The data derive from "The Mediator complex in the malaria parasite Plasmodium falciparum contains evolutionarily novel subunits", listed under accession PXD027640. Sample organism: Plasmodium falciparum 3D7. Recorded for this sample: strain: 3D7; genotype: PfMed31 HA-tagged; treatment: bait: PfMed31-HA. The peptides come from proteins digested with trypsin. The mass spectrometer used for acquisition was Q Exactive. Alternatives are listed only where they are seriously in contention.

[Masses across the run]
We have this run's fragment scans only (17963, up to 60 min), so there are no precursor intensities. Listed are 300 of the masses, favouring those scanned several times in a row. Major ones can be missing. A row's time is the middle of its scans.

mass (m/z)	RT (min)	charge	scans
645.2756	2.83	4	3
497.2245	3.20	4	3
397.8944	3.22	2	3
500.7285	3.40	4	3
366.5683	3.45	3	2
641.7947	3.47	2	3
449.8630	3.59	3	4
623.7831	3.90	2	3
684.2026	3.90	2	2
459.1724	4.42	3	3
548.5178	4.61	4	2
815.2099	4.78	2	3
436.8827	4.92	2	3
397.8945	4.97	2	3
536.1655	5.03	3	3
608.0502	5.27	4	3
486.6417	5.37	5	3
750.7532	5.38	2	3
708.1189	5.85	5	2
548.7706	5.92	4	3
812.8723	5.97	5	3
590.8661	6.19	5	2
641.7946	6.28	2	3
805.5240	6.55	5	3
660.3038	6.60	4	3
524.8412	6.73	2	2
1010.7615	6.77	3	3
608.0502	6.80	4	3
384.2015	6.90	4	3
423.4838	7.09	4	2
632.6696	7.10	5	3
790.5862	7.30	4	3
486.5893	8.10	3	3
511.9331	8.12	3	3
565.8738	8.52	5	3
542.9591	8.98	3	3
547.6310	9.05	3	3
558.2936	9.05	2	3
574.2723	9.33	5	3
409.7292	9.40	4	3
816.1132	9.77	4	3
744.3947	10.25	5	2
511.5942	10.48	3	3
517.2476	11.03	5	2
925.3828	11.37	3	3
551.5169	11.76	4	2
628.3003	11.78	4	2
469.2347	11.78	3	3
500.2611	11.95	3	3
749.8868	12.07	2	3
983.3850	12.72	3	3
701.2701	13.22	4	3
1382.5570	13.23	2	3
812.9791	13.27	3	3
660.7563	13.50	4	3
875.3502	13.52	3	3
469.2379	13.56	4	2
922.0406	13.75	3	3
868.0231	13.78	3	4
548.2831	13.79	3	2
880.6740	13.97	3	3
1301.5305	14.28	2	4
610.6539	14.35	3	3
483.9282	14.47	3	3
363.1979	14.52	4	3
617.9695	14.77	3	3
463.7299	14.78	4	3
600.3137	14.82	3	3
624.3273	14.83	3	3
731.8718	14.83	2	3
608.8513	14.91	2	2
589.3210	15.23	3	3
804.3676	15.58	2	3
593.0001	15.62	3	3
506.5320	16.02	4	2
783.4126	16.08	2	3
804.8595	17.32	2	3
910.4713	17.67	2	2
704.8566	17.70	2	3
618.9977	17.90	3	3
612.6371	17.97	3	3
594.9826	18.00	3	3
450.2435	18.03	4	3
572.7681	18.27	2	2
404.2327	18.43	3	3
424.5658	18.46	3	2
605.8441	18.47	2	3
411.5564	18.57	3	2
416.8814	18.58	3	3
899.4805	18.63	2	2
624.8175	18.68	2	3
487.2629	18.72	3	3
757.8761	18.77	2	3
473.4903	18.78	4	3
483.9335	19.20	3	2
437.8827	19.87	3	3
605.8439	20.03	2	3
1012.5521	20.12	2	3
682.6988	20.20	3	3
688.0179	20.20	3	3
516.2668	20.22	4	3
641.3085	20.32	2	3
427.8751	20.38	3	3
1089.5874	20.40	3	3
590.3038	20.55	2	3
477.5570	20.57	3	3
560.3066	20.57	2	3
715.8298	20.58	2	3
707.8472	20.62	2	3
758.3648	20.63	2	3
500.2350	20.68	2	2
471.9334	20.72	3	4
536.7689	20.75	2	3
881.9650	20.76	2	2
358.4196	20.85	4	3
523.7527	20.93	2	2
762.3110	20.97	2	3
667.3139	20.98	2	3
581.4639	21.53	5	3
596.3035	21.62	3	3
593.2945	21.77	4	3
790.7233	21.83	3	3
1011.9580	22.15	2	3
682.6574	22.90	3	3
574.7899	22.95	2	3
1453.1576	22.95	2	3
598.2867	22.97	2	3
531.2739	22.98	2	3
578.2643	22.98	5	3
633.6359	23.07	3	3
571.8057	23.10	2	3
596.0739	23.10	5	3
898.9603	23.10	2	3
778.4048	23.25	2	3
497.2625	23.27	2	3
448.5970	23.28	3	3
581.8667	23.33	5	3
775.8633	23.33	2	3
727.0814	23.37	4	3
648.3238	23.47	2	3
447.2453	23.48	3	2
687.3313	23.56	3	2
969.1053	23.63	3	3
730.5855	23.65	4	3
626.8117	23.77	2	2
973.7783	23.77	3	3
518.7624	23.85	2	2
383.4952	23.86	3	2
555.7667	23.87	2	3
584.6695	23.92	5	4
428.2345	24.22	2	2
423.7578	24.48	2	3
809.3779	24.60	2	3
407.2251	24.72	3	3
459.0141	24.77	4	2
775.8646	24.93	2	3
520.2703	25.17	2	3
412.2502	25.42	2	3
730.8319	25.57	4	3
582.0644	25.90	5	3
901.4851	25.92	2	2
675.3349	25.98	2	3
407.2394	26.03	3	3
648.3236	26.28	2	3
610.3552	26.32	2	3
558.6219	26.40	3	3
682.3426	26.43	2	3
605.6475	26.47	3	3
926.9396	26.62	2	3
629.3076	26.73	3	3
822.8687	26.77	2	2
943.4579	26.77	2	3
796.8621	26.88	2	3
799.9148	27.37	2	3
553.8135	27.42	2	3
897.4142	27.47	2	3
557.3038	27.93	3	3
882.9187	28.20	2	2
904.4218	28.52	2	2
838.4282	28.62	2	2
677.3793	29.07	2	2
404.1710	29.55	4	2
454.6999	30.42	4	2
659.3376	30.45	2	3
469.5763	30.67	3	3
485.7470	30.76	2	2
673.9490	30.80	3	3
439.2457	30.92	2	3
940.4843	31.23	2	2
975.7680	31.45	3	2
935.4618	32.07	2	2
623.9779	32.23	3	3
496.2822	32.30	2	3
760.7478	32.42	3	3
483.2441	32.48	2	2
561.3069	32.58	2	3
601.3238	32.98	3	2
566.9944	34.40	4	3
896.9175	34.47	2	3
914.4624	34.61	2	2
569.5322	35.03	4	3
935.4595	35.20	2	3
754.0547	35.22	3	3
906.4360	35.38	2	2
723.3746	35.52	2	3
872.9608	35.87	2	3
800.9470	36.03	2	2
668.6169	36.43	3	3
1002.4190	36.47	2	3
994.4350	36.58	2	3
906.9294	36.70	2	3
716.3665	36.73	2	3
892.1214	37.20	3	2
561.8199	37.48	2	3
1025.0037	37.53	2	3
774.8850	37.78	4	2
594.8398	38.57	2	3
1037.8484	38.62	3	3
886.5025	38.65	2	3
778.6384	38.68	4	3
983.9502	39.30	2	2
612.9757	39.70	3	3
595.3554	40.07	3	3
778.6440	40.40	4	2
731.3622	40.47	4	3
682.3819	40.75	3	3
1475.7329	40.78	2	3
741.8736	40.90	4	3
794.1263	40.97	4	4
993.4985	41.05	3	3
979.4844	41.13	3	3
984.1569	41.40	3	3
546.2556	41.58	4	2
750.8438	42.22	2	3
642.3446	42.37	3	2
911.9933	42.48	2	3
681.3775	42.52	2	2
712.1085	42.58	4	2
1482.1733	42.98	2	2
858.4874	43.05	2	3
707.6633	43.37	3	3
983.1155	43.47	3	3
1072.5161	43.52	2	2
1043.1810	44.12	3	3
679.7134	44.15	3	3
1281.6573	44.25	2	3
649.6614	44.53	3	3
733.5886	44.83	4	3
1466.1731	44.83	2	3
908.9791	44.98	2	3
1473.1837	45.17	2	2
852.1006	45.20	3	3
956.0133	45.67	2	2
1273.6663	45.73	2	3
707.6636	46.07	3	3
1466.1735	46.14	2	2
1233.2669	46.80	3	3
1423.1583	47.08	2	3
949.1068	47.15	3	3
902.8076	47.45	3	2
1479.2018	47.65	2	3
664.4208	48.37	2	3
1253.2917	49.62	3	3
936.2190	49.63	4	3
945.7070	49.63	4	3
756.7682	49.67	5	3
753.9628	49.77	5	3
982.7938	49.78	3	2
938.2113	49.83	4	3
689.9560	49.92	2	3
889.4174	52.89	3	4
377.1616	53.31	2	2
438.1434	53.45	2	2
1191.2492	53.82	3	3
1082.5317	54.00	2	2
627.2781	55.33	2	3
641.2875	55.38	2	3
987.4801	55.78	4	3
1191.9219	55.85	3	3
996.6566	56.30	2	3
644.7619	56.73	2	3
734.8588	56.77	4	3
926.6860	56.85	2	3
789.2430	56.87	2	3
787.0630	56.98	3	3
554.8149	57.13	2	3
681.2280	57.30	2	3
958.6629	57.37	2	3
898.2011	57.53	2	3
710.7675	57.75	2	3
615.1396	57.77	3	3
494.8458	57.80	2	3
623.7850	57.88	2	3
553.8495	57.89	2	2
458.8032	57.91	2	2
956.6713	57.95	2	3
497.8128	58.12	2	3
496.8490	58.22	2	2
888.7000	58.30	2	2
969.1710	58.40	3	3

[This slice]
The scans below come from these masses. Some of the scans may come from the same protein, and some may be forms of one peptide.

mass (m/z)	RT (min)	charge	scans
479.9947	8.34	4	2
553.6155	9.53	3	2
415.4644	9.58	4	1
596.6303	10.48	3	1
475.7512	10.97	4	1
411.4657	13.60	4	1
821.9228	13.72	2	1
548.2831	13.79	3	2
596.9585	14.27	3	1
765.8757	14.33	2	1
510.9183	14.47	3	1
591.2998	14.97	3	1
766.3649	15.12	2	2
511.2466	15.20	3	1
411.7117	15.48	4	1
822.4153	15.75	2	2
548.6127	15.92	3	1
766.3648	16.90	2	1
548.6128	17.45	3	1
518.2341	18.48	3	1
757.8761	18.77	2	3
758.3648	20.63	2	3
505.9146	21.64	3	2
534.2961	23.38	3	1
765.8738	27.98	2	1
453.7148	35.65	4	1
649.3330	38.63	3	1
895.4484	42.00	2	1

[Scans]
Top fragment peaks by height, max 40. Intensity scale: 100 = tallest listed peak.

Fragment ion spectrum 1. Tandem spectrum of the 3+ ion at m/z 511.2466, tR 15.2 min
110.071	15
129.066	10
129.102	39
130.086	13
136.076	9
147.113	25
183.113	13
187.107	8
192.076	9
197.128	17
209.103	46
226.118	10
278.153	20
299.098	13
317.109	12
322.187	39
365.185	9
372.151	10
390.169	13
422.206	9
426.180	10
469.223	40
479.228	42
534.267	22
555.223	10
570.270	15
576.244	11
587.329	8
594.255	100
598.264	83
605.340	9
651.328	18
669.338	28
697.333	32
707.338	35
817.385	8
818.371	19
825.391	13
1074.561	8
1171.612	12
Matched peaks: {"y1 +K": 147.113, "y2 +M": 278.153, "y3 +S": 365.185, "y4 +G": 422.206, "y5 +G": 479.228, "y6 +N[Deamidated]": 594.255, "y7 +I": 707.338, "b2 +AH": 209.103, "b3 +I": 322.187, "b4 +M[Oxidation]": 469.223, "b5 +E": 598.264, "b6 +V": 697.333, "b7 +Q": 825.391, "y1-H2O": 129.102, "y1-NH3": 130.086, "y6-H2O": 576.244, "y8-H2O": 817.385, "y8-NH3": 818.371, "b5-CH4SO": 534.267, "a5": 570.270, "a6": 669.338, "internal N[Deamidated]GGS": 317.109, "internal IM[Oxidation]E": 390.169, "imm. H": 110.071}
Likeliest peptide: AHIM[Oxidation]EVQIN[Deamidated]GGSMK (prob. 99%)

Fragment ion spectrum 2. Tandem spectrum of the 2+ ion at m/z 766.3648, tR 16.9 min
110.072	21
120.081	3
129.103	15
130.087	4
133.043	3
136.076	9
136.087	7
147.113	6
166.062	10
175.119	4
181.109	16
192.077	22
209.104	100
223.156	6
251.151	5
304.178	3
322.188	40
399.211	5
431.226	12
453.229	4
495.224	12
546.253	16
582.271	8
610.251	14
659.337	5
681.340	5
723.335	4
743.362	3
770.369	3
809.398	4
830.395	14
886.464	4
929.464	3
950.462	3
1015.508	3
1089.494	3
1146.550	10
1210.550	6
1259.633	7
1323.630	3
Same neutral mass as scan 1, in a different charge state, but 2 min later. A modification may sit on another residue here, which would move the fragments between the two sites. Recurring here: scan 1's b2, b3 and y1.
Matched peaks: {"y1 +K": 147.113, "y5": 495.224, "y6 +N[Deamidated]": 610.251, "y7 +I": 723.335, "y9 +VQ": 950.462, "y11 +ME": 1210.550, "y12 +I": 1323.630, "b2 +AH": 209.104, "b3 +I": 322.188, "b4 +M": 453.229, "b5 +E": 582.271, "b6 +V": 681.340, "b7 +Q": 809.398, "y1-H2O": 129.103, "y1-NH3": 130.087, "y5-CH4SO": 431.226, "y6-CH4SO": 546.253, "y7-CH4SO": 659.337, "y9-CH4SO": 886.464, "y10-CH4SO": 1015.508, "y11-CH4SO": 1146.550, "y12-CH4SO": 1259.633, "b3-H2O": 304.178, "a2": 181.109, "internal HI-CO": 223.156, "internal HI": 251.151, "imm. H": 110.072}
Likeliest peptide: AHIMEVQIN[Deamidated]GGSM[Oxidation]K (prob. 99%)

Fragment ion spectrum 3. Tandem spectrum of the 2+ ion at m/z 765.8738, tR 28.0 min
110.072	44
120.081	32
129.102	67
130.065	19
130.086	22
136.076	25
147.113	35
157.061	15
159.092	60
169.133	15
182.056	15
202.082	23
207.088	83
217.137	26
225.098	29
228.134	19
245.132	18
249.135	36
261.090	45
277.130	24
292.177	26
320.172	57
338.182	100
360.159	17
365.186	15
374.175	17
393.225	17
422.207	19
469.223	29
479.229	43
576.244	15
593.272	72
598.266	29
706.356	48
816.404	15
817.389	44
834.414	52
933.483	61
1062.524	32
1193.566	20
Against scan 1, this peptide measures about 0.98 Da lighter. Recurring here: that scan's b4, b5, y1, y3, y4 and y5. Shifted by that mass: that scan's y6 to 593.272, y7 to 706.356.
Matched peaks: {"y1 +K": 147.113, "y3 +SM": 365.186, "y4 +G": 422.207, "y5 +G": 479.229, "y6 +N": 593.272, "y7 +I": 706.356, "y8 +Q": 834.414, "y9 +V": 933.483, "y10 +E": 1062.524, "y11 +M": 1193.566, "b2 +AH[Oxidation]": 225.098, "b3 +I": 338.182, "b4 +M": 469.223, "b5 +E": 598.266, "y1-H2O": 129.102, "y1-NH3": 130.086, "y6-NH3": 576.244, "y8-H2O": 816.404, "y8-NH3": 817.389, "b2-H2O": 207.088, "b3-H2O": 320.172, "internal GGS": 202.082, "internal IM-CO": 217.137, "internal VQ": 228.134, "internal IM": 245.132, "internal ME": 261.090, "internal MEV": 360.159, "internal IME": 374.175, "imm. H": 110.072}
Likeliest peptide: AH[Oxidation]IMEVQINGGSMK (prob. 99%)

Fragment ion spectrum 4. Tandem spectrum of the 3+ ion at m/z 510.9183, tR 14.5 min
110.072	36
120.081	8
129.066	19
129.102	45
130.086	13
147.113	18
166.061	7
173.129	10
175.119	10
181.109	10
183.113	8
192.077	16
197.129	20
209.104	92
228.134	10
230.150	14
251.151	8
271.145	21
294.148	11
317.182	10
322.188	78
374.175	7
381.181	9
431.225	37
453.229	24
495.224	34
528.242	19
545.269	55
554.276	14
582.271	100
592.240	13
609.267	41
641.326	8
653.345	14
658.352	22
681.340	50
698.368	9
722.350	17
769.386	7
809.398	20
Against scan 2, this peptide measures about 0.98 Da lighter. Recurring here: that scan's b2, b3, b4, b5, b6, b7, y1 and y5. Shifted by that mass: scan 2's y6 to 609.267, y7 to 722.350.
Matched peaks: {"y1 +K": 147.113, "y2 +M[Oxidation]": 294.148, "y3 +S": 381.181, "y5 +GG": 495.224, "y6 +N": 609.267, "y7 +I": 722.350, "b2 +AH": 209.104, "b3 +I": 322.188, "b4 +M": 453.229, "b5 +E": 582.271, "b6 +V": 681.340, "b7 +Q": 809.398, "y1-H2O": 129.102, "y1-NH3": 130.086, "y2-CH4SO": 230.150, "y3-CH4SO": 317.182, "y5-CH4SO": 431.225, "y6-CH4SO": 545.269, "y6-NH3": 592.240, "y7-CH4SO": 658.352, "a2": 181.109, "a5": 554.276, "a6": 653.345, "internal VQ": 228.134, "internal HI": 251.151, "internal IME": 374.175, "imm. H": 110.072}
Likeliest peptide: AHIMEVQINGGSM[Oxidation]K (prob. 99%)

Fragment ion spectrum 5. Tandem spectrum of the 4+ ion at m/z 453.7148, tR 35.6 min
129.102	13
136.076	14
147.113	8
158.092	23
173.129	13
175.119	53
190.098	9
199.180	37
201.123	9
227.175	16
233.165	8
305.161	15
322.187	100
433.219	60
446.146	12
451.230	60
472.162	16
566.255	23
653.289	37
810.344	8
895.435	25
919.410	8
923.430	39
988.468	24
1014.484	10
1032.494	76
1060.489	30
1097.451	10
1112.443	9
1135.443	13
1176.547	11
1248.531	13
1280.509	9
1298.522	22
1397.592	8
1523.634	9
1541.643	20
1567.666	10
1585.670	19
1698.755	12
Matched peaks: nothing assigned
Likeliest peptide: not identified

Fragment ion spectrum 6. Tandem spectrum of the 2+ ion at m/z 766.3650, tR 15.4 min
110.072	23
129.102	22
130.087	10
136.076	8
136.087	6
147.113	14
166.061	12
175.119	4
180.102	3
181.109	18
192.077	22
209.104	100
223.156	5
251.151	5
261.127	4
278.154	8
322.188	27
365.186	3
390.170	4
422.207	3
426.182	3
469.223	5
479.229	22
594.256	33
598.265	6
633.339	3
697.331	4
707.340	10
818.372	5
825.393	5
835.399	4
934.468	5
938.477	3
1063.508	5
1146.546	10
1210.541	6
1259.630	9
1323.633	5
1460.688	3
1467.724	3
Same precursor as scan 2, but 2 min earlier. A modification may sit on another residue here, which would move the fragments between the two sites. The peaks in common include scan 2's b2, b3, y1, y11 and y12.
Matched peaks: {"y1 +K": 147.113, "y2 +M": 278.154, "y3 +S": 365.186, "y4 +G": 422.207, "y5 +G": 479.229, "y6 +N[Deamidated]": 594.256, "y7 +I": 707.340, "y8 +Q": 835.399, "y9 +V": 934.468, "y10 +E": 1063.508, "y11 +M[Oxidation]": 1210.541, "y12 +I": 1323.633, "y13 +H": 1460.688, "b2 +AH": 209.104, "b3 +I": 322.188, "b4 +M[Oxidation]": 469.223, "b5 +E": 598.265, "b6 +V": 697.331, "b7 +Q": 825.393, "b8 +I": 938.477, "y1-H2O": 129.102, "y1-NH3": 130.087, "y2-NH3": 261.127, "y8-NH3": 818.372, "y11-CH4SO": 1146.546, "y12-CH4SO": 1259.630, "b6-CH4SO": 633.339, "a2": 181.109, "internal HI-CO": 223.156, "internal HI": 251.151, "internal IM[Oxidation]E": 390.170, "imm. H": 110.072}
Likeliest peptide: AHIM[Oxidation]EVQIN[Deamidated]GGSMK (prob. 99%)

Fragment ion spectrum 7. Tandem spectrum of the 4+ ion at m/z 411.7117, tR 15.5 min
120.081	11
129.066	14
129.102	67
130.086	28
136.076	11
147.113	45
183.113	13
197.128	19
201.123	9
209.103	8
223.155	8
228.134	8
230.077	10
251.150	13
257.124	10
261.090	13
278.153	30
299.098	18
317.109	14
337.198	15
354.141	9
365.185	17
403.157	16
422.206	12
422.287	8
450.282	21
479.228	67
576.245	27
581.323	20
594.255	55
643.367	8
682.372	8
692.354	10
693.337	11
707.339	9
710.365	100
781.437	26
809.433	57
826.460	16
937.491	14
Compared with scan 1, this peptide measures about 112.10 Da heavier. Shared peaks include scan 1's y1, y2, y3, y4, y5, y6 and y7. Shifted by that mass: scan 1's b4 to 581.323 (b5 here), b5 to 710.365 (b6 here), b6 to 809.433 (b7 here), b7 to 937.491 (b8 here).
Matched peaks: {"y1 +K": 147.113, "y2 +M": 278.153, "y3 +S": 365.185, "y4 +G": 422.206, "y5 +G": 479.228, "y6 +N[Deamidated]": 594.255, "y7 +I": 707.339, "b3 +KAH": 337.198, "b4 +I": 450.282, "b5 +M": 581.323, "b6 +E": 710.365, "b7 +V": 809.433, "b8 +Q": 937.491, "y1-H2O": 129.102, "y1-NH3": 130.086, "y6-H2O": 576.245, "b2-NH3": 183.113, "b6-H2O": 692.354, "b6-NH3": 693.337, "a4": 422.287, "a6": 682.372, "a7": 781.437, "internal AH": 209.103, "internal HI-CO": 223.155, "internal VQ": 228.134, "internal N[Deamidated]GG": 230.077, "internal HI": 251.150, "internal ME": 261.090, "internal N[Deamidated]GGS": 317.109}
Likeliest peptide: KAHIMEVQIN[Deamidated]GGSMK (prob. 90%)

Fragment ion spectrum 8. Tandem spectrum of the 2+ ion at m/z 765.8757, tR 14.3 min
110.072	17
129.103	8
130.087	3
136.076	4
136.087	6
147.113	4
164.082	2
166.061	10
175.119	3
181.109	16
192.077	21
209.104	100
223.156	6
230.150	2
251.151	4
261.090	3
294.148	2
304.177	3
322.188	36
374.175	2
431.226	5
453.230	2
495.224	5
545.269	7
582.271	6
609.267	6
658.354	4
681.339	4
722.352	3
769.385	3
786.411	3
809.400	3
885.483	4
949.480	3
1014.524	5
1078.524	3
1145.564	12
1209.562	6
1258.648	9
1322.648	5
The same neutral mass as scan 4, at another charge and at about the same time. The peaks in common include that scan's b5, b6, b7, y1, y2, y5, y6 and y7.
Matched peaks: {"y1 +K": 147.113, "y2 +M[Oxidation]": 294.148, "y5 +GGS": 495.224, "y6 +N": 609.267, "y7 +I": 722.352, "y9 +VQ": 949.480, "y10 +E": 1078.524, "y11 +M": 1209.562, "y12 +I": 1322.648, "b2 +AH": 209.104, "b3 +I": 322.188, "b4 +M": 453.230, "b5 +E": 582.271, "b6 +V": 681.339, "b7 +Q": 809.400, "y1-H2O": 129.103, "y1-NH3": 130.087, "y2-CH4SO": 230.150, "y5-CH4SO": 431.226, "y6-CH4SO": 545.269, "y7-CH4SO": 658.354, "y8-CH4SO": 786.411, "y9-CH4SO": 885.483, "y10-CH4SO": 1014.524, "y11-CH4SO": 1145.564, "y12-CH4SO": 1258.648, "b3-H2O": 304.177, "a2": 181.109, "internal HI-CO": 223.156, "internal HI": 251.151, "internal ME": 261.090, "internal IME": 374.175, "imm. H": 110.072}
Likeliest peptide: AHIMEVQINGGSM[Oxidation]K (prob. 99%)

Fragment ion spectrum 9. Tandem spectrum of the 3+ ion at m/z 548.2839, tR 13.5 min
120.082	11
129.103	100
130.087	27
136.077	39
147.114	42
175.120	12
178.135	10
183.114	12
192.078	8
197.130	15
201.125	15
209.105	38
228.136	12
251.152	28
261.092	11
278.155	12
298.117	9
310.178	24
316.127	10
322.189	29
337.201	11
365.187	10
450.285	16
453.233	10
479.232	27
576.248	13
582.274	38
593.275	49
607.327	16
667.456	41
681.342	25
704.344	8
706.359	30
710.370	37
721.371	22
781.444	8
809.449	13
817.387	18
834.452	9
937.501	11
Against scan 7, the neutral mass is about 0.99 Da lighter. The peaks in common include that scan's b3, b4, b6, b8, y1, y2, y3 and y5. Moved by the same mass: that scan's y6 to 593.275, y7 to 706.359.
Matched peaks: {"y1 +K": 147.114, "y2 +M": 278.155, "y3 +S": 365.187, "y5 +GG": 479.232, "y6 +N": 593.275, "y7 +I": 706.359, "b3 +KAH": 337.201, "b4 +I": 450.285, "b6 +ME": 710.370, "b8 +VQ": 937.501, "y1-H2O": 129.103, "y1-NH3": 130.087, "y6-NH3": 576.248, "y8-NH3": 817.387, "b2-NH3": 183.114, "internal NGGS": 316.127, "internal AHI": 322.189, "internal AHIM": 453.233}
Likeliest peptide: KAHIMEVQINGGSMK (prob. 99%)

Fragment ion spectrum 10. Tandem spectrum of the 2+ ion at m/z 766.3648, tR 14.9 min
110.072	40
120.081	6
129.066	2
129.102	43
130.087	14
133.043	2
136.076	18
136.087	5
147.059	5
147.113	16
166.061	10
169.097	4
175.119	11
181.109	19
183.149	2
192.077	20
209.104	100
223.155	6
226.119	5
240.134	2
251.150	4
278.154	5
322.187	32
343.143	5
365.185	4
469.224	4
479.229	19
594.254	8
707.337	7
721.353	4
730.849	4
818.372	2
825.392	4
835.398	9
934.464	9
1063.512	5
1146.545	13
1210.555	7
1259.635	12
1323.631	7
The same precursor as scan 2, but 2 min earlier. A modification may sit on another residue here, which would move the fragments between the two sites. The peaks in common include that scan's b2, b3, y1, y11 and y12.
Matched peaks: {"y1 +K": 147.113, "y2 +M": 278.154, "y3 +S": 365.185, "y5 +GG": 479.229, "y6 +N[Deamidated]": 594.254, "y7 +I": 707.337, "y8 +Q": 835.398, "y9 +V": 934.464, "y10 +E": 1063.512, "y11 +M[Oxidation]": 1210.555, "y12 +I": 1323.631, "y13²⁺ +H": 730.849, "b2 +AH": 209.104, "b3 +I": 322.187, "b4 +M[Oxidation]": 469.224, "b7 +EVQ": 825.392, "y1-H2O": 129.102, "y1-NH3": 130.087, "y8-NH3": 818.372, "y11-CH4SO": 1146.545, "y12-CH4SO": 1259.635, "a2": 181.109, "internal HI-CO": 223.155, "internal HI": 251.150, "imm. H": 110.072}
Likeliest peptide: AHIM[Oxidation]EVQIN[Deamidated]GGSMK (prob. 99%)

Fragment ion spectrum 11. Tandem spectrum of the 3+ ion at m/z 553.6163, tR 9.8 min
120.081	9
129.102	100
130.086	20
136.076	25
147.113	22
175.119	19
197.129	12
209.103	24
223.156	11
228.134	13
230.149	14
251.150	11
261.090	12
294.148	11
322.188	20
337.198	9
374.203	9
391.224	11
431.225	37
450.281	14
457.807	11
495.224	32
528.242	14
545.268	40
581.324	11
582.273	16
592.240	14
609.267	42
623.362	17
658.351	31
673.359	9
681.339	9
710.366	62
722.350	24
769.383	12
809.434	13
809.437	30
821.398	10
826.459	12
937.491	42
Relative to scan 9, the neutral mass is about 16.00 Da heavier. Shared peaks include that scan's b3, b4, b6, b8 and y1. Moved by the same mass: that scan's y2 to 294.148, y5 to 495.224, y6 to 609.267, y7 to 722.350.
Matched peaks: {"y1 +K": 147.113, "y2 +M[Oxidation]": 294.148, "y5 +GGS": 495.224, "y6 +N": 609.267, "y7 +I": 722.350, "b3 +KAH": 337.198, "b4 +I": 450.281, "b5 +M": 581.324, "b6 +E": 710.366, "b7 +V": 809.434, "b8 +Q": 937.491, "y1-H2O": 129.102, "y1-NH3": 130.086, "y2-CH4SO": 230.149, "y4-CH4SO": 374.203, "y5-CH4SO": 431.225, "y6-CH4SO": 545.268, "y6-NH3": 592.240, "y7-CH4SO": 658.351, "internal AHI": 322.188}
Likeliest peptide: KAHIMEVQINGGSM[Oxidation]K (prob. 99%)

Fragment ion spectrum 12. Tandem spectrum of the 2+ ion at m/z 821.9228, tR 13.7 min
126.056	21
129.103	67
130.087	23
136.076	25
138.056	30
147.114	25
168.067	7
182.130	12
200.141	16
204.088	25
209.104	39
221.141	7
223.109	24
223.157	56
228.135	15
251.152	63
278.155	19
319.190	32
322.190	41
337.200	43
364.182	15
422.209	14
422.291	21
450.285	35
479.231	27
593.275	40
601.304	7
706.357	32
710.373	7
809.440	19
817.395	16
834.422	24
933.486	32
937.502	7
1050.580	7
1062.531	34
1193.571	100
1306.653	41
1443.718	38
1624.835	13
Same neutral mass as scan 9, in a different charge state and at about the same time. Recurring here: scan 9's b4, b6, b8, y1, y2, y5, y6 and y7.
Matched peaks: {"y1 +K": 147.114, "y2 +M": 278.155, "y4 +GS": 422.209, "y5 +G": 479.231, "y6 +N": 593.275, "y7 +I": 706.357, "y8 +Q": 834.422, "y9 +V": 933.486, "y10 +E": 1062.531, "y11 +M": 1193.571, "y12 +I": 1306.653, "y13 +H": 1443.718, "b2 +KA": 200.141, "b3 +H": 337.200, "b4 +I": 450.285, "b6 +ME": 710.373, "b7 +V": 809.440, "b8 +Q": 937.502, "b9 +I": 1050.580, "y1-H2O": 129.103, "y1-NH3": 130.087, "y8-NH3": 817.395, "b2-H2O": 182.130, "b3-H2O": 319.190, "a4": 422.291, "internal AH": 209.104, "internal HI-CO": 223.157, "internal VQ": 228.135, "internal HI": 251.152, "internal AHI": 322.190}
Likeliest peptide: KAHIMEVQINGGSMK (prob. 99%)

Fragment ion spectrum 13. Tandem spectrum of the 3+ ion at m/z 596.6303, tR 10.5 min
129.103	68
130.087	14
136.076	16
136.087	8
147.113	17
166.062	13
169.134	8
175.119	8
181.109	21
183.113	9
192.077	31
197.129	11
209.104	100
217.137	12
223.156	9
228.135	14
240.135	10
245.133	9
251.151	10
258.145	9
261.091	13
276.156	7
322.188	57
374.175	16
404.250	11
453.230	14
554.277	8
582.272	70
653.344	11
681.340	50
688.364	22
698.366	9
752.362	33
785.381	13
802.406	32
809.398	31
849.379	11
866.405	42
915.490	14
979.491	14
Compared with scan 8, the neutral mass is about 257.13 Da heavier. The peaks in common include that scan's b2, b3, b4, b5, b6, b7 and y1. Moved by the same mass: that scan's y5 to 752.362 (y7 here), y6 to 866.405 (y8 here), y7 to 979.491 (y9 here).
Matched peaks: {"y1 +K": 147.113, "y2 +E": 276.156, "y3 +K": 404.250, "y7": 752.362, "y8 +N": 866.405, "y9 +I": 979.491, "y10²⁺ +Q": 554.277, "b2 +AH": 209.104, "b3 +I": 322.188, "b4 +M": 453.230, "b5 +E": 582.272, "b6 +V": 681.340, "b7 +Q": 809.398, "y1-H2O": 129.103, "y1-NH3": 130.087, "y2-H2O": 258.145, "y7-CH4SO": 688.364, "y8-CH4SO": 802.406, "y8-NH3": 849.379, "y9-CH4SO": 915.490, "a2": 181.109, "a6": 653.344, "internal IM-CO": 217.137, "internal HI-CO": 223.156, "internal VQ": 228.135, "internal IM": 245.133, "internal HI": 251.151, "internal ME": 261.091, "internal IME": 374.175}
Likeliest peptide: AHIMEVQINGGSM[Oxidation]KEK (prob. 99%)

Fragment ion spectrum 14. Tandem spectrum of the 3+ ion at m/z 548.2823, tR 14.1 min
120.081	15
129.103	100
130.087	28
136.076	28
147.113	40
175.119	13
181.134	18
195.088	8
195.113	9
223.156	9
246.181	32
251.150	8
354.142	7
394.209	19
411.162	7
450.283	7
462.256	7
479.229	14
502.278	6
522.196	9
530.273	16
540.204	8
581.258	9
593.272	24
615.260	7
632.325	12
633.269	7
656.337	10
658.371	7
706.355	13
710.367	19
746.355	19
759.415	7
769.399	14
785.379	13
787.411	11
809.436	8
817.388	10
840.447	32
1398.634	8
The same precursor as scan 9. Recurring here: scan 9's b4, b6, y1, y5, y6 and y7.
Matched peaks: {"y1 +K": 147.113, "y5": 479.229, "y6 +N": 593.272, "y7 +I": 706.355, "b4": 450.283, "b6 +ME": 710.367, "b7 +V": 809.436, "y1-H2O": 129.103, "y1-NH3": 130.087, "y8-NH3": 817.388}
Likeliest peptide: KAHIMEVQINGGSMK (prob. 99%)

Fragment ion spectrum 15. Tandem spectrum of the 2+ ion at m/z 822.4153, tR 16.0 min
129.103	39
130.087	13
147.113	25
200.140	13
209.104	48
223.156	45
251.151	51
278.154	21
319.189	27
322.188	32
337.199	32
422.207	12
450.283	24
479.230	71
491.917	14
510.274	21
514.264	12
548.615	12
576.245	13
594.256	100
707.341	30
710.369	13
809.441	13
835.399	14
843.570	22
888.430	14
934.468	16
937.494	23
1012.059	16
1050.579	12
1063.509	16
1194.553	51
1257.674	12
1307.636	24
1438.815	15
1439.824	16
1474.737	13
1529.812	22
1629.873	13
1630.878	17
Same neutral mass as scan 7, at another charge. Recurring here: scan 7's b7, b8, y1, y2, y4, y5, y6 and y7.
Matched peaks: {"y1 +K": 147.113, "y2 +M": 278.154, "y4 +GS": 422.207, "y5 +G": 479.230, "y6 +N[Deamidated]": 594.256, "y7 +I": 707.341, "y8 +Q": 835.399, "y9 +V": 934.468, "y10 +E": 1063.509, "y11 +M": 1194.553, "y12 +I": 1307.636, "b2 +KA": 200.140, "b3 +H": 337.199, "b4 +I": 450.283, "b6 +ME": 710.369, "b7 +V": 809.441, "b8 +Q": 937.494, "b9 +I": 1050.579, "y1-H2O": 129.103, "y1-NH3": 130.087, "y6-H2O": 576.245, "b3-H2O": 319.189, "internal AH": 209.104, "internal HI-CO": 223.156, "internal HI": 251.151, "internal AHI": 322.188}
Likeliest peptide: KAHIMEVQIN[Deamidated]GGSMK (prob. 99%)

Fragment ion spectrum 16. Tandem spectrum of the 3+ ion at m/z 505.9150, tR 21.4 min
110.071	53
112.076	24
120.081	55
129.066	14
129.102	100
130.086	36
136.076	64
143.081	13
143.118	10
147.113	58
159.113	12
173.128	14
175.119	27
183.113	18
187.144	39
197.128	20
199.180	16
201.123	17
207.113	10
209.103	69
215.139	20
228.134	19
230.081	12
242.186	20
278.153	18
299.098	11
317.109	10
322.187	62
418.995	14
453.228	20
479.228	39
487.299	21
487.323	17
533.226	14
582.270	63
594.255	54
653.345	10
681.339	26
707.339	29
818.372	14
Compared with scan 2, the neutral mass is about 15.99 Da lighter. Recurring here: that scan's b2, b3, b4, b5, b6 and y1. Moved by the same mass: that scan's y5 to 479.228, y6 to 594.255, y7 to 707.339.
Matched peaks: {"y1 +K": 147.113, "y2 +M": 278.153, "y5 +GGS": 479.228, "y6 +N[Deamidated]": 594.255, "y7 +I": 707.339, "b2 +AH": 209.103, "b3 +I": 322.187, "b4 +M": 453.228, "b5 +E": 582.270, "b6 +V": 681.339, "y1-H2O": 129.102, "y1-NH3": 130.086, "y8-NH3": 818.372, "a6": 653.345, "internal VQ": 228.134, "internal N[Deamidated]GGS": 317.109, "imm. H": 110.071}
Likeliest peptide: AHIMEVQIN[Deamidated]GGSMK (prob. 99%)

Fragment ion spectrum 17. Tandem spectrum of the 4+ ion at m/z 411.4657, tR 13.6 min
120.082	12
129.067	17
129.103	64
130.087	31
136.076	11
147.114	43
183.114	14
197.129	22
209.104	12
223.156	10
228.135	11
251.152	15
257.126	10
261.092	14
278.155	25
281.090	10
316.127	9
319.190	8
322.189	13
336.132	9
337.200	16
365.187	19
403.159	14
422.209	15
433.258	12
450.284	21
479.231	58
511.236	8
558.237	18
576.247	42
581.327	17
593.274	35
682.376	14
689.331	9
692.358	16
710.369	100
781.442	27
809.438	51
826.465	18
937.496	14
Same neutral mass as scan 12, at another charge and at about the same time. Shared peaks include scan 12's b6, b7, b8, y1, y2, y4, y5 and y6.
Matched peaks: {"y1 +K": 147.114, "y2 +M": 278.155, "y3 +S": 365.187, "y4 +G": 422.209, "y5 +G": 479.231, "y6 +N": 593.274, "b3 +KAH": 337.200, "b4 +I": 450.284, "b5 +M": 581.327, "b6 +E": 710.369, "b7 +V": 809.438, "b8 +Q": 937.496, "y1-H2O": 129.103, "y1-NH3": 130.087, "y6-NH3": 576.247, "y7-NH3": 689.331, "b2-NH3": 183.114, "b3-H2O": 319.190, "b4-NH3": 433.258, "b6-H2O": 692.358, "a6": 682.376, "a7": 781.442, "internal AH": 209.104, "internal HI-CO": 223.156, "internal VQ": 228.135, "internal HI": 251.152, "internal ME": 261.092, "internal NGGS": 316.127, "internal AHI": 322.189, "internal HIME": 511.236}
Likeliest peptide: KAHIMEVQINGGSMK (prob. 99%)

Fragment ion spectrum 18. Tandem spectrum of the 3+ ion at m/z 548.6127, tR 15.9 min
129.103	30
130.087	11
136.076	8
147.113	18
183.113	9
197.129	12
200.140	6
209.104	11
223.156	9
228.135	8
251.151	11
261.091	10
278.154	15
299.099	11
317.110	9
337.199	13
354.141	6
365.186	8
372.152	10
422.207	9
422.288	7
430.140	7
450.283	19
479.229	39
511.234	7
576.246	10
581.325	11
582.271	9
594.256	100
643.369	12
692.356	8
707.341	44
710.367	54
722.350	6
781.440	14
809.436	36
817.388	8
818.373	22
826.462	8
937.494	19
Same neutral mass as scan 15, at another charge and at about the same time. The peaks in common include that scan's b7, b8, y1, y2, y4, y5, y6 and y7.
Matched peaks: {"y1 +K": 147.113, "y2 +M": 278.154, "y3 +S": 365.186, "y4 +G": 422.207, "y5 +G": 479.229, "y6 +N[Deamidated]": 594.256, "y7 +I": 707.341, "b2 +KA": 200.140, "b3 +H": 337.199, "b4 +I": 450.283, "b5 +M": 581.325, "b6 +E": 710.367, "b7 +V": 809.436, "b8 +Q": 937.494, "y1-H2O": 129.103, "y1-NH3": 130.087, "y6-H2O": 576.246, "y8-H2O": 817.388, "y8-NH3": 818.373, "b2-NH3": 183.113, "b6-H2O": 692.356, "a4": 422.288, "a7": 781.440, "internal AH": 209.104, "internal HI-CO": 223.156, "internal VQ": 228.135, "internal HI": 251.151, "internal ME": 261.091, "internal N[Deamidated]GGS": 317.110, "internal HIME": 511.234}
Likeliest peptide: KAHIMEVQIN[Deamidated]GGSMK (prob. 99%)

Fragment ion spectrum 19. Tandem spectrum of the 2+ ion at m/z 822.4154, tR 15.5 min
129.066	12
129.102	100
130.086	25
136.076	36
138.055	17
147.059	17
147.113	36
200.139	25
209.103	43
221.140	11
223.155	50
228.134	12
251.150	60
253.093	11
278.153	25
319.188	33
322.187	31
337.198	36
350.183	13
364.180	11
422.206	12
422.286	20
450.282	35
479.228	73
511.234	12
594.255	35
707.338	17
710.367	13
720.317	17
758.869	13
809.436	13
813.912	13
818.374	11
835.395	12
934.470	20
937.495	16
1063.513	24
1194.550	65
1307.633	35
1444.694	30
Same neutral mass as scan 18, in a different charge state and at about the same time. Recurring here: scan 18's b7, b8, y1, y2, y4, y5, y6 and y7.
Matched peaks: {"y1 +K": 147.113, "y2 +M": 278.153, "y4 +GS": 422.206, "y5 +G": 479.228, "y6 +N[Deamidated]": 594.255, "y7 +I": 707.338, "y8 +Q": 835.395, "y9 +V": 934.470, "y10 +E": 1063.513, "y11 +M": 1194.550, "y12 +I": 1307.633, "y13 +H": 1444.694, "b2 +KA": 200.139, "b3 +H": 337.198, "b4 +I": 450.282, "b6 +ME": 710.367, "b7 +V": 809.436, "b8 +Q": 937.495, "y1-H2O": 129.102, "y1-NH3": 130.086, "y8-NH3": 818.374, "b3-H2O": 319.188, "a4": 422.286, "internal AH": 209.103, "internal HI-CO": 223.155, "internal VQ": 228.134, "internal HI": 251.150, "internal AHI": 322.187, "internal HIME": 511.234}
Likeliest peptide: KAHIMEVQIN[Deamidated]GGSMK (prob. 99%)

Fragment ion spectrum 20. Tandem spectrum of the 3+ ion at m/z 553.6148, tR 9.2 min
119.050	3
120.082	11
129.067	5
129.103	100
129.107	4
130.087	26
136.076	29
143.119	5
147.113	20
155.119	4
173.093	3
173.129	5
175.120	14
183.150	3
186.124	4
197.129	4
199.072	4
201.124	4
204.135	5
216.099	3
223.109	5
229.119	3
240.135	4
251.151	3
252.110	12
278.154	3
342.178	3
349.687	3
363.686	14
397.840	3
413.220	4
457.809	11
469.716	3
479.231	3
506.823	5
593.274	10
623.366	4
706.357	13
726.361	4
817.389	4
Relative to scan 17, this peptide measures about 15.99 Da heavier. Shared peaks include that scan's y1, y2, y5 and y6. Moved by the same mass: scan 17's b6 to 726.361.
Matched peaks: {"y1 +K": 147.113, "y2 +M": 278.154, "y5 +GGS": 479.231, "y6 +N": 593.274, "y7 +I": 706.357, "b6": 726.361, "b6²⁺": 363.686, "b7²⁺ +V": 413.220, "y1-H2O": 129.103, "y1-NH3": 130.087, "y8-NH3": 817.389, "internal INGG": 342.178}
Likeliest peptide: KAHIM[Oxidation]EVQINGGSMK (prob. 99%)

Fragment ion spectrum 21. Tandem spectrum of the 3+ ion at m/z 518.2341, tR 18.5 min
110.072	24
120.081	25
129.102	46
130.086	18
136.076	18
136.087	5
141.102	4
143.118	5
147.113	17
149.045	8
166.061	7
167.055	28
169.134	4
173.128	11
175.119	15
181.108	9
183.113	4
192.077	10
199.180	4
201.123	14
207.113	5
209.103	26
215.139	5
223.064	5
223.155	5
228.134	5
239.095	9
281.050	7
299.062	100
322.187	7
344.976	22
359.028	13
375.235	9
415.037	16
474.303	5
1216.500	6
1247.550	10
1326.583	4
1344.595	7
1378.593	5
Matched peaks: {"y1 +K": 147.113, "y12": 1344.595, "b2 +AH": 209.103, "b3 +I": 322.187, "y1-H2O": 129.102, "y1-NH3": 130.086, "y12-H2O": 1326.583, "a2": 181.108, "imm. H": 110.072}
Likeliest peptide: AHIMEVQINGGSMK plus a calcium ion in place of two protons (+37.947 Da), site not determined (prob. 40%)

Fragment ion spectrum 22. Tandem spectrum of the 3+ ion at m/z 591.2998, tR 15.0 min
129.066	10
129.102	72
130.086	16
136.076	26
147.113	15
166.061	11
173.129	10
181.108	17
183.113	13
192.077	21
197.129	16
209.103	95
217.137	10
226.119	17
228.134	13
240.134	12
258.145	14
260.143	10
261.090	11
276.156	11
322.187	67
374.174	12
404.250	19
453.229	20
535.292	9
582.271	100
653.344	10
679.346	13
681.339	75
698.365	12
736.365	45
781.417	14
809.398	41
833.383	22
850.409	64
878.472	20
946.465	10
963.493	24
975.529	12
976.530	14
Against scan 13, this peptide measures about 15.99 Da lighter. Recurring here: scan 13's b3, b4, b5, b6, b7, y1, y2 and y3. Shifted by that mass: scan 13's y7 to 736.365, y8 to 850.409, y9 to 963.493.
Matched peaks: {"y1 +K": 147.113, "y2 +E": 276.156, "y3 +K": 404.250, "y4 +M": 535.292, "y6 +GS": 679.346, "y7 +G": 736.365, "y8 +N": 850.409, "y9 +I": 963.493, "b2 +AH": 209.103, "b3 +I": 322.187, "b4 +M": 453.229, "b5 +E": 582.271, "b6 +V": 681.339, "b7 +Q": 809.398, "y1-H2O": 129.102, "y1-NH3": 130.086, "y2-H2O": 258.145, "y8-NH3": 833.383, "y9-NH3": 946.465, "a2": 181.108, "a6": 653.344, "internal VQ": 228.134, "internal MK": 260.143, "internal ME": 261.090, "internal IME": 374.174}
Likeliest peptide: AHIMEVQINGGSMKEK (prob. 99%)

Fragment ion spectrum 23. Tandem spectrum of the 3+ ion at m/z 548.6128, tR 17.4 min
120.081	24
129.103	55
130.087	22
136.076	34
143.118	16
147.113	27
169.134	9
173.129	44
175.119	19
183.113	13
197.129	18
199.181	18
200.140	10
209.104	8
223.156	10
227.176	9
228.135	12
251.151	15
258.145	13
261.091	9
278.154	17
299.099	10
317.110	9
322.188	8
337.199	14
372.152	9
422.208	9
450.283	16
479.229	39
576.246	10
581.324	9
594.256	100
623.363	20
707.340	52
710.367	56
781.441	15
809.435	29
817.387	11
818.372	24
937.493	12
The same precursor as scan 18, but 2 min later. The peaks in common include scan 18's b7, b8, y1, y2, y4, y5, y6 and y7.
Matched peaks: {"y1 +K": 147.113, "y2 +M": 278.154, "y4 +GS": 422.208, "y5 +G": 479.229, "y6 +N[Deamidated]": 594.256, "y7 +I": 707.340, "b2 +KA": 200.140, "b3 +H": 337.199, "b4 +I": 450.283, "b5 +M": 581.324, "b6 +E": 710.367, "b7 +V": 809.435, "b8 +Q": 937.493, "y1-H2O": 129.103, "y1-NH3": 130.087, "y6-H2O": 576.246, "y8-H2O": 817.387, "y8-NH3": 818.372, "b2-NH3": 183.113, "a7": 781.441, "internal AH": 209.104, "internal HI-CO": 223.156, "internal VQ": 228.135, "internal HI": 251.151, "internal ME": 261.091, "internal N[Deamidated]GGS": 317.110, "internal AHI": 322.188}
Likeliest peptide: KAHIMEVQIN[Deamidated]GGSMK (prob. 99%)

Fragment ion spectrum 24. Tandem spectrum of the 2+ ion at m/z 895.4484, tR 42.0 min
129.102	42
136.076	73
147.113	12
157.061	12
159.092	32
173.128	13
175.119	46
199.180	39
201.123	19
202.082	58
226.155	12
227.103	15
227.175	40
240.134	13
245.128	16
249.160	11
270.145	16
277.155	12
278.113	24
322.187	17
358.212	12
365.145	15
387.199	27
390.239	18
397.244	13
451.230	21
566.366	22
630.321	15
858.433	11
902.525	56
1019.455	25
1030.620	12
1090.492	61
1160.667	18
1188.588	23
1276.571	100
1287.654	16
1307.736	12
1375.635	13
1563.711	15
Matched peaks: {"y1 +R": 175.119, "y2 +F": 322.187, "y3 +E": 451.230, "y8": 1019.455, "y9 +A": 1090.492, "y10 +W": 1276.571, "y11 +V": 1375.635, "y13 +ST": 1563.711, "b2 +IL": 227.175, "b4-H2O": 397.244, "a2": 199.180, "internal LS-CO": 173.128, "internal LS": 201.123, "imm. W": 159.092}
Likeliest peptide: ILSTVWANH[Oxidation]VSDEFR (prob. 70%)

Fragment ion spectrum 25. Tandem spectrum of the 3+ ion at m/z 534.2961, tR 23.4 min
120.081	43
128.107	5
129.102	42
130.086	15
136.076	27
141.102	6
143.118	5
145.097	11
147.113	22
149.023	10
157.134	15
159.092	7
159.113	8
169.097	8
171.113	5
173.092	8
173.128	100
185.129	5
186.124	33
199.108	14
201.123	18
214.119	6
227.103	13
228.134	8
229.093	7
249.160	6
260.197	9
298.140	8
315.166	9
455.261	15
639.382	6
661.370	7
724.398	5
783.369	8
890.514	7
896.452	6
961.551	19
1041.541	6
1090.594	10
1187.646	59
Matched peaks: {"y1 +K": 147.113, "y2 +L": 260.197, "y5 +NC[Propionamide]L": 661.370, "y7 +TK": 890.514, "y8 +A": 961.551, "y9 +E": 1090.594, "y10 +P": 1187.646, "b2 +SL": 201.123, "b3 +N": 315.166, "y1-H2O": 129.102, "y1-NH3": 130.086, "b3-NH3": 298.140, "a2": 173.128, "internal AT-CO": 145.097, "internal AT": 173.092, "internal NV-CO": 186.124, "internal PE-CO": 199.108, "internal NV": 214.119, "internal PE": 227.103, "internal LN": 228.134}
Likeliest peptide: SLNVPEATKNC[Propionamide]LLK (prob. 70%)

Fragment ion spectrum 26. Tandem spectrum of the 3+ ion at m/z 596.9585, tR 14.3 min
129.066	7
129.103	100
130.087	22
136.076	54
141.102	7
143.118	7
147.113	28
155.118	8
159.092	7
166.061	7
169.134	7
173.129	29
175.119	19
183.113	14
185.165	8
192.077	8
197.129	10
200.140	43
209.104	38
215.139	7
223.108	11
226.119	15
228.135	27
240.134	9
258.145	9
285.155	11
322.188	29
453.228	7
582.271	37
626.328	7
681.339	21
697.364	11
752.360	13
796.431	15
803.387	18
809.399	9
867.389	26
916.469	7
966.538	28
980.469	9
Relative to scan 13, this peptide measures about 0.98 Da heavier. Recurring here: scan 13's b2, b3, b4, b5, b6, b7, y1 and y7. Shifted by that mass: that scan's y8 to 867.389, y9 to 980.469.
Matched peaks: {"y1 +K": 147.113, "y7": 752.360, "y8 +N[Deamidated]": 867.389, "y9 +I": 980.469, "b2 +AH": 209.104, "b3 +I": 322.188, "b4 +M": 453.228, "b5 +E": 582.271, "b6 +V": 681.339, "b7 +Q": 809.399, "y1-H2O": 129.103, "y1-NH3": 130.087, "y2-H2O": 258.145, "y8-CH4SO": 803.387, "y9-CH4SO": 916.469}
Likeliest peptide: AHIMEVQIN[Deamidated]GGSM[Oxidation]KEK (prob. 90%)

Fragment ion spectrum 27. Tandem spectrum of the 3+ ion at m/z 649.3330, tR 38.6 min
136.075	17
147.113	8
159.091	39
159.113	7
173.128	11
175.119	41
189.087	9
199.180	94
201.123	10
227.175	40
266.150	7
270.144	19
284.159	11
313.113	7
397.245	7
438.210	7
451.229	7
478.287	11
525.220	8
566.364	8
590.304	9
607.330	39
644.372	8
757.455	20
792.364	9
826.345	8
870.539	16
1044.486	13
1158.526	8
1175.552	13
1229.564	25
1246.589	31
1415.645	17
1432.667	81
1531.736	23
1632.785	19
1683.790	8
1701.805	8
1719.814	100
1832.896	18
Matched peaks: {"y1 +R": 175.119, "y3 +FR": 478.287, "y4 +E": 607.330, "y9": 1175.552, "y10 +A": 1246.589, "y11 +W": 1432.667, "y12 +V": 1531.736, "y13 +T": 1632.785, "y14 +S": 1719.814, "y15 +L": 1832.896, "b2 +IL": 227.175, "y4-NH3": 590.304, "y6-NH3": 792.364, "y8-NH3": 1044.486, "y9-NH3": 1158.526, "y10-NH3": 1229.564, "y11-NH3": 1415.645, "y14-H2O": 1701.805, "b4-H2O": 397.245, "a2": 199.180, "internal LS-CO": 173.128, "internal ST": 189.087, "internal LS": 201.123, "internal ANH[Oxidation]V": 438.210, "internal WANH[Oxidation]": 525.220, "imm. W": 159.091}
Likeliest peptide: ILSTVWANH[Oxidation]VSDEFRR (prob. 70%)

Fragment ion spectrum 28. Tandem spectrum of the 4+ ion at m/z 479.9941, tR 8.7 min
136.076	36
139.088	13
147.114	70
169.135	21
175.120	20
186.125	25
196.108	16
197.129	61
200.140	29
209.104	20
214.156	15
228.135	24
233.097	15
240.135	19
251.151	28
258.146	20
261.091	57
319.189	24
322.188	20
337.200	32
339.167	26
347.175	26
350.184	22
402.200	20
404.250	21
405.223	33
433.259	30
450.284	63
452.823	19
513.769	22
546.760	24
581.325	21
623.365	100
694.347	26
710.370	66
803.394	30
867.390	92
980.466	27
Compared with scan 26, this peptide measures about 128.09 Da heavier. Recurring here: scan 26's y1 and y8. Moved by the same mass: that scan's b2 to 337.200 (b3 here), b3 to 450.284 (b4 here), b4 to 581.325 (b5 here), b5 to 710.370 (b6 here).
Matched peaks: {"y1 +K": 147.114, "y3 +KE": 404.250, "y8": 867.390, "b2 +KA": 200.140, "b3 +H": 337.200, "b4 +I": 450.284, "b5 +M": 581.325, "b6 +E": 710.370, "b7²⁺ +V": 405.223, "y2-H2O": 258.146, "y6-H2O²⁺": 339.167, "y8-CH4SO": 803.394, "b3-H2O": 319.189, "b4-NH3": 433.259, "b6-NH3²⁺": 347.175, "internal AH": 209.104, "internal VQ": 228.135, "internal ME-CO": 233.097, "internal HI": 251.151, "internal ME": 261.091, "internal AHI": 322.188}
Likeliest peptide: KAHIMEVQIN[Deamidated]GGSM[Oxidation]KEK (prob. 90%)

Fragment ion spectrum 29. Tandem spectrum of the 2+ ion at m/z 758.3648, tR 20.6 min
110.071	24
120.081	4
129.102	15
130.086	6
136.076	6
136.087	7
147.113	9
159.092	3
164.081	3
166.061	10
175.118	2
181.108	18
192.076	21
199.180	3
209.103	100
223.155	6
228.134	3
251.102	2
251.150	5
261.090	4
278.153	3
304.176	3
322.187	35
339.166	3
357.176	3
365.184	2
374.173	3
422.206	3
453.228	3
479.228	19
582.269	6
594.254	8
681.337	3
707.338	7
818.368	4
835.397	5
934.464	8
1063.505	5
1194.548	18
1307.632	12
The same neutral mass as scan 16, in a different charge state. Shared peaks include scan 16's b4, b5, b6, y1, y2, y5, y6 and y7.
Matched peaks: {"y1 +K": 147.113, "y2 +M": 278.153, "y3 +S": 365.184, "y4 +G": 422.206, "y5 +G": 479.228, "y6 +N[Deamidated]": 594.254, "y7 +I": 707.338, "y8 +Q": 835.397, "y9 +V": 934.464, "y10 +E": 1063.505, "y11 +M": 1194.548, "y12 +I": 1307.632, "b2 +AH": 209.103, "b3 +I": 322.187, "b4 +M": 453.228, "b5 +E": 582.269, "b6 +V": 681.337, "y1-H2O": 129.102, "y1-NH3": 130.086, "y8-NH3": 818.368, "b3-H2O": 304.176, "a2": 181.108, "internal HI-CO": 223.155, "internal VQ": 228.134, "internal HI": 251.150, "internal ME": 261.090, "internal EVQ-H2O": 339.166, "internal EVQ": 357.176, "internal IME": 374.173, "imm. H": 110.071}
Likeliest peptide: AHIMEVQIN[Deamidated]GGSMK (prob. 99%)

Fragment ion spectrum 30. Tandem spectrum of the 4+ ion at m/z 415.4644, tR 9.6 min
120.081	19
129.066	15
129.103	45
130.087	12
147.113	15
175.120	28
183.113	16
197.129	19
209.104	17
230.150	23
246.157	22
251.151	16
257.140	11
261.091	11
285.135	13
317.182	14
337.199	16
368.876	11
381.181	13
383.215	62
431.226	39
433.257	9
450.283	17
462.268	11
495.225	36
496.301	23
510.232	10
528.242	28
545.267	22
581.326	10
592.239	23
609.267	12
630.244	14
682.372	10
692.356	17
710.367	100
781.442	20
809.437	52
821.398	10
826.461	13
The same neutral mass as scan 11, at another charge and at about the same time. Recurring here: that scan's b3, b4, b5, b6, b7, y1, y5 and y6.
Matched peaks: {"y1 +K": 147.113, "y3 +SM[Oxidation]": 381.181, "y5 +GG": 495.225, "y6 +N": 609.267, "b3 +KAH": 337.199, "b4 +I": 450.283, "b5 +M": 581.326, "b6 +E": 710.367, "b7 +V": 809.437, "y1-H2O": 129.103, "y1-NH3": 130.087, "y2-CH4SO": 230.150, "y3-CH4SO": 317.182, "y5-CH4SO": 431.226, "y6-CH4SO": 545.267, "y6-NH3": 592.239, "b2-NH3": 183.113, "b4-NH3": 433.257, "b6-H2O": 692.356, "a6": 682.372, "a7": 781.442}
Likeliest peptide: KAHIMEVQINGGSM[Oxidation]K (prob. 99%)

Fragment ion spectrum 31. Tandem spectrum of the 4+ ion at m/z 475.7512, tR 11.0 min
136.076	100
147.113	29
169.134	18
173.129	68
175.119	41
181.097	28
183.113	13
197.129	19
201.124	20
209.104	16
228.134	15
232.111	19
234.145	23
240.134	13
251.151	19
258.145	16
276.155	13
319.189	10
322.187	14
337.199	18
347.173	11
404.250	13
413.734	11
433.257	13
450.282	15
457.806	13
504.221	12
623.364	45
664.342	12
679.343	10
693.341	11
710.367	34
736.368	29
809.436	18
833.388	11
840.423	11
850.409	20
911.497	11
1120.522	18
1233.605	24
Relative to scan 22, the neutral mass is about 128.10 Da heavier. Recurring here: that scan's y1, y2, y3, y6, y7 and y8. Moved by the same mass: scan 22's b2 to 337.199 (b3 here), b3 to 450.282 (b4 here), b5 to 710.367 (b6 here), b6 to 809.436 (b7 here).
Matched peaks: {"y1 +K": 147.113, "y2 +E": 276.155, "y3 +K": 404.250, "y6 +GSM": 679.343, "y7 +G": 736.368, "y8 +N": 850.409, "b3 +KAH": 337.199, "b4 +I": 450.282, "b6 +ME": 710.367, "b7 +V": 809.436, "y2-H2O": 258.145, "y8-NH3": 833.388, "b2-NH3": 183.113, "b3-H2O": 319.189, "b4-NH3": 433.257, "b6-NH3": 693.341, "b6-NH3²⁺": 347.173, "internal AHI": 322.187}
Likeliest peptide: KAHIMEVQINGGSMKEK (prob. 99%)

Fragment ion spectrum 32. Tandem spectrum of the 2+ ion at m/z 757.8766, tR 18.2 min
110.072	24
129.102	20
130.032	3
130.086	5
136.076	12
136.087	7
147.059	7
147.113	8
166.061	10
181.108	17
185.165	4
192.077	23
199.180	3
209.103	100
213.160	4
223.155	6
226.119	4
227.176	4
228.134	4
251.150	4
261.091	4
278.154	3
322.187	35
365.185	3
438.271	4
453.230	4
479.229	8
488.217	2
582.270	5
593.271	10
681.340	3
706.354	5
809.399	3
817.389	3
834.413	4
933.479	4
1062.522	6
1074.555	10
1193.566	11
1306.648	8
Against scan 29, this peptide measures about 0.98 Da lighter. Recurring here: scan 29's b3, b4, b5, b6, y1, y2, y3 and y5. Shifted by that mass: that scan's y6 to 593.271, y7 to 706.354, y8 to 834.413, y9 to 933.479, y10 to 1062.522.
Matched peaks: {"y1 +K": 147.113, "y2 +M": 278.154, "y3 +S": 365.185, "y5 +GG": 479.229, "y6 +N": 593.271, "y7 +I": 706.354, "y8 +Q": 834.413, "y9 +V": 933.479, "y10 +E": 1062.522, "y11 +M": 1193.566, "y12 +I": 1306.648, "b2 +AH": 209.103, "b3 +I": 322.187, "b4 +M": 453.230, "b5 +E": 582.270, "b6 +V": 681.340, "b7 +Q": 809.399, "y1-H2O": 129.102, "y1-NH3": 130.086, "y8-NH3": 817.389, "a2": 181.108, "internal HI-CO": 223.155, "internal VQ": 228.134, "internal HI": 251.150, "internal ME": 261.091, "internal MEVQ": 488.217, "imm. H": 110.072}
Likeliest peptide: AHIMEVQINGGSMK (prob. 99%)

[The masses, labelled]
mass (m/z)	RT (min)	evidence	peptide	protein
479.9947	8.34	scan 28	KAHIMEVQIN[Deamidated]GGSM[Oxidation]KEK	60S ribosomal protein L3 (Q8IJC6)
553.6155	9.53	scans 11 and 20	KAHIMEVQINGGSM[Oxidation]K	60S ribosomal protein L3 (Q8IJC6)
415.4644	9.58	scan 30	KAHIMEVQINGGSM[Oxidation]K	60S ribosomal protein L3 (Q8IJC6)
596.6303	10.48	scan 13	AHIMEVQINGGSM[Oxidation]KEK	60S ribosomal protein L3 (Q8IJC6)
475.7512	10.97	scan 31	KAHIMEVQINGGSMKEK	60S ribosomal protein L3 (Q8IJC6)
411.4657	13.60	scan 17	KAHIMEVQINGGSMK	60S ribosomal protein L3 (Q8IJC6)
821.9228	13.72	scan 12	KAHIMEVQINGGSMK	60S ribosomal protein L3 (Q8IJC6)
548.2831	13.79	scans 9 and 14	KAHIMEVQINGGSMK	60S ribosomal protein L3 (Q8IJC6)
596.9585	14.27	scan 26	AHIMEVQIN[Deamidated]GGSM[Oxidation]KEK	60S ribosomal protein L3 (Q8IJC6)
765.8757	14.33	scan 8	AHIMEVQINGGSM[Oxidation]K	60S ribosomal protein L3 (Q8IJC6)
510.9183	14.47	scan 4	AHIMEVQINGGSM[Oxidation]K	60S ribosomal protein L3 (Q8IJC6)
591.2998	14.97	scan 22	AHIMEVQINGGSMKEK	60S ribosomal protein L3 (Q8IJC6)
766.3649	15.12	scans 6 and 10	AHIM[Oxidation]EVQIN[Deamidated]GGSMK	60S ribosomal protein L3 (Q8IJC6)
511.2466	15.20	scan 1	AHIM[Oxidation]EVQIN[Deamidated]GGSMK	60S ribosomal protein L3 (Q8IJC6)
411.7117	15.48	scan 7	KAHIMEVQIN[Deamidated]GGSMK	60S ribosomal protein L3 (Q8IJC6)
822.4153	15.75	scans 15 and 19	KAHIMEVQIN[Deamidated]GGSMK	60S ribosomal protein L3 (Q8IJC6)
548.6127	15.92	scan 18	KAHIMEVQIN[Deamidated]GGSMK	60S ribosomal protein L3 (Q8IJC6)
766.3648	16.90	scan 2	AHIMEVQIN[Deamidated]GGSM[Oxidation]K	60S ribosomal protein L3 (Q8IJC6)
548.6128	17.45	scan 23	KAHIMEVQIN[Deamidated]GGSMK	60S ribosomal protein L3 (Q8IJC6)
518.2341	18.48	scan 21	AHIMEVQINGGSMK plus a calcium ion in place of two protons (+37.947 Da), site not determined (only a guess)	60S ribosomal protein L3 (Q8IJC6), if the peptide is right
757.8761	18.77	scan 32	AHIMEVQINGGSMK	60S ribosomal protein L3 (Q8IJC6)
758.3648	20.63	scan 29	AHIMEVQIN[Deamidated]GGSMK	60S ribosomal protein L3 (Q8IJC6)
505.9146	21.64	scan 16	AHIMEVQIN[Deamidated]GGSMK	60S ribosomal protein L3 (Q8IJC6)
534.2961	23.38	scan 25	SLNVPEATKNC[Propionamide]LLK (uncertain)	60S ribosomal protein L3 (Q8IJC6), if the peptide is right
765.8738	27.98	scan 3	AH[Oxidation]IMEVQINGGSMK	60S ribosomal protein L3 (Q8IJC6)
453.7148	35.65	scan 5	no label	-
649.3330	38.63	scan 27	ILSTVWANH[Oxidation]VSDEFRR (uncertain)	60S ribosomal protein L3 (Q8IJC6), if the peptide is right
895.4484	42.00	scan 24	ILSTVWANH[Oxidation]VSDEFR (uncertain)	60S ribosomal protein L3 (Q8IJC6), if the peptide is right

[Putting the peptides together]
- Scans 1, 2, 3, 4, 6, 7, 8, 9, 10, 11, 12, 13, 14, 15, 16, 17, 18, 19, 20, 22, 23, 26, 28, 29, 30, 31 and 32: 4 peptides of 60S ribosomal protein L3 (PF3D7_1027800, Q8IJC6). These scans cover residues 172-188 of its 386 residues. Scans 21, 24, 25 and 27 may belong here too.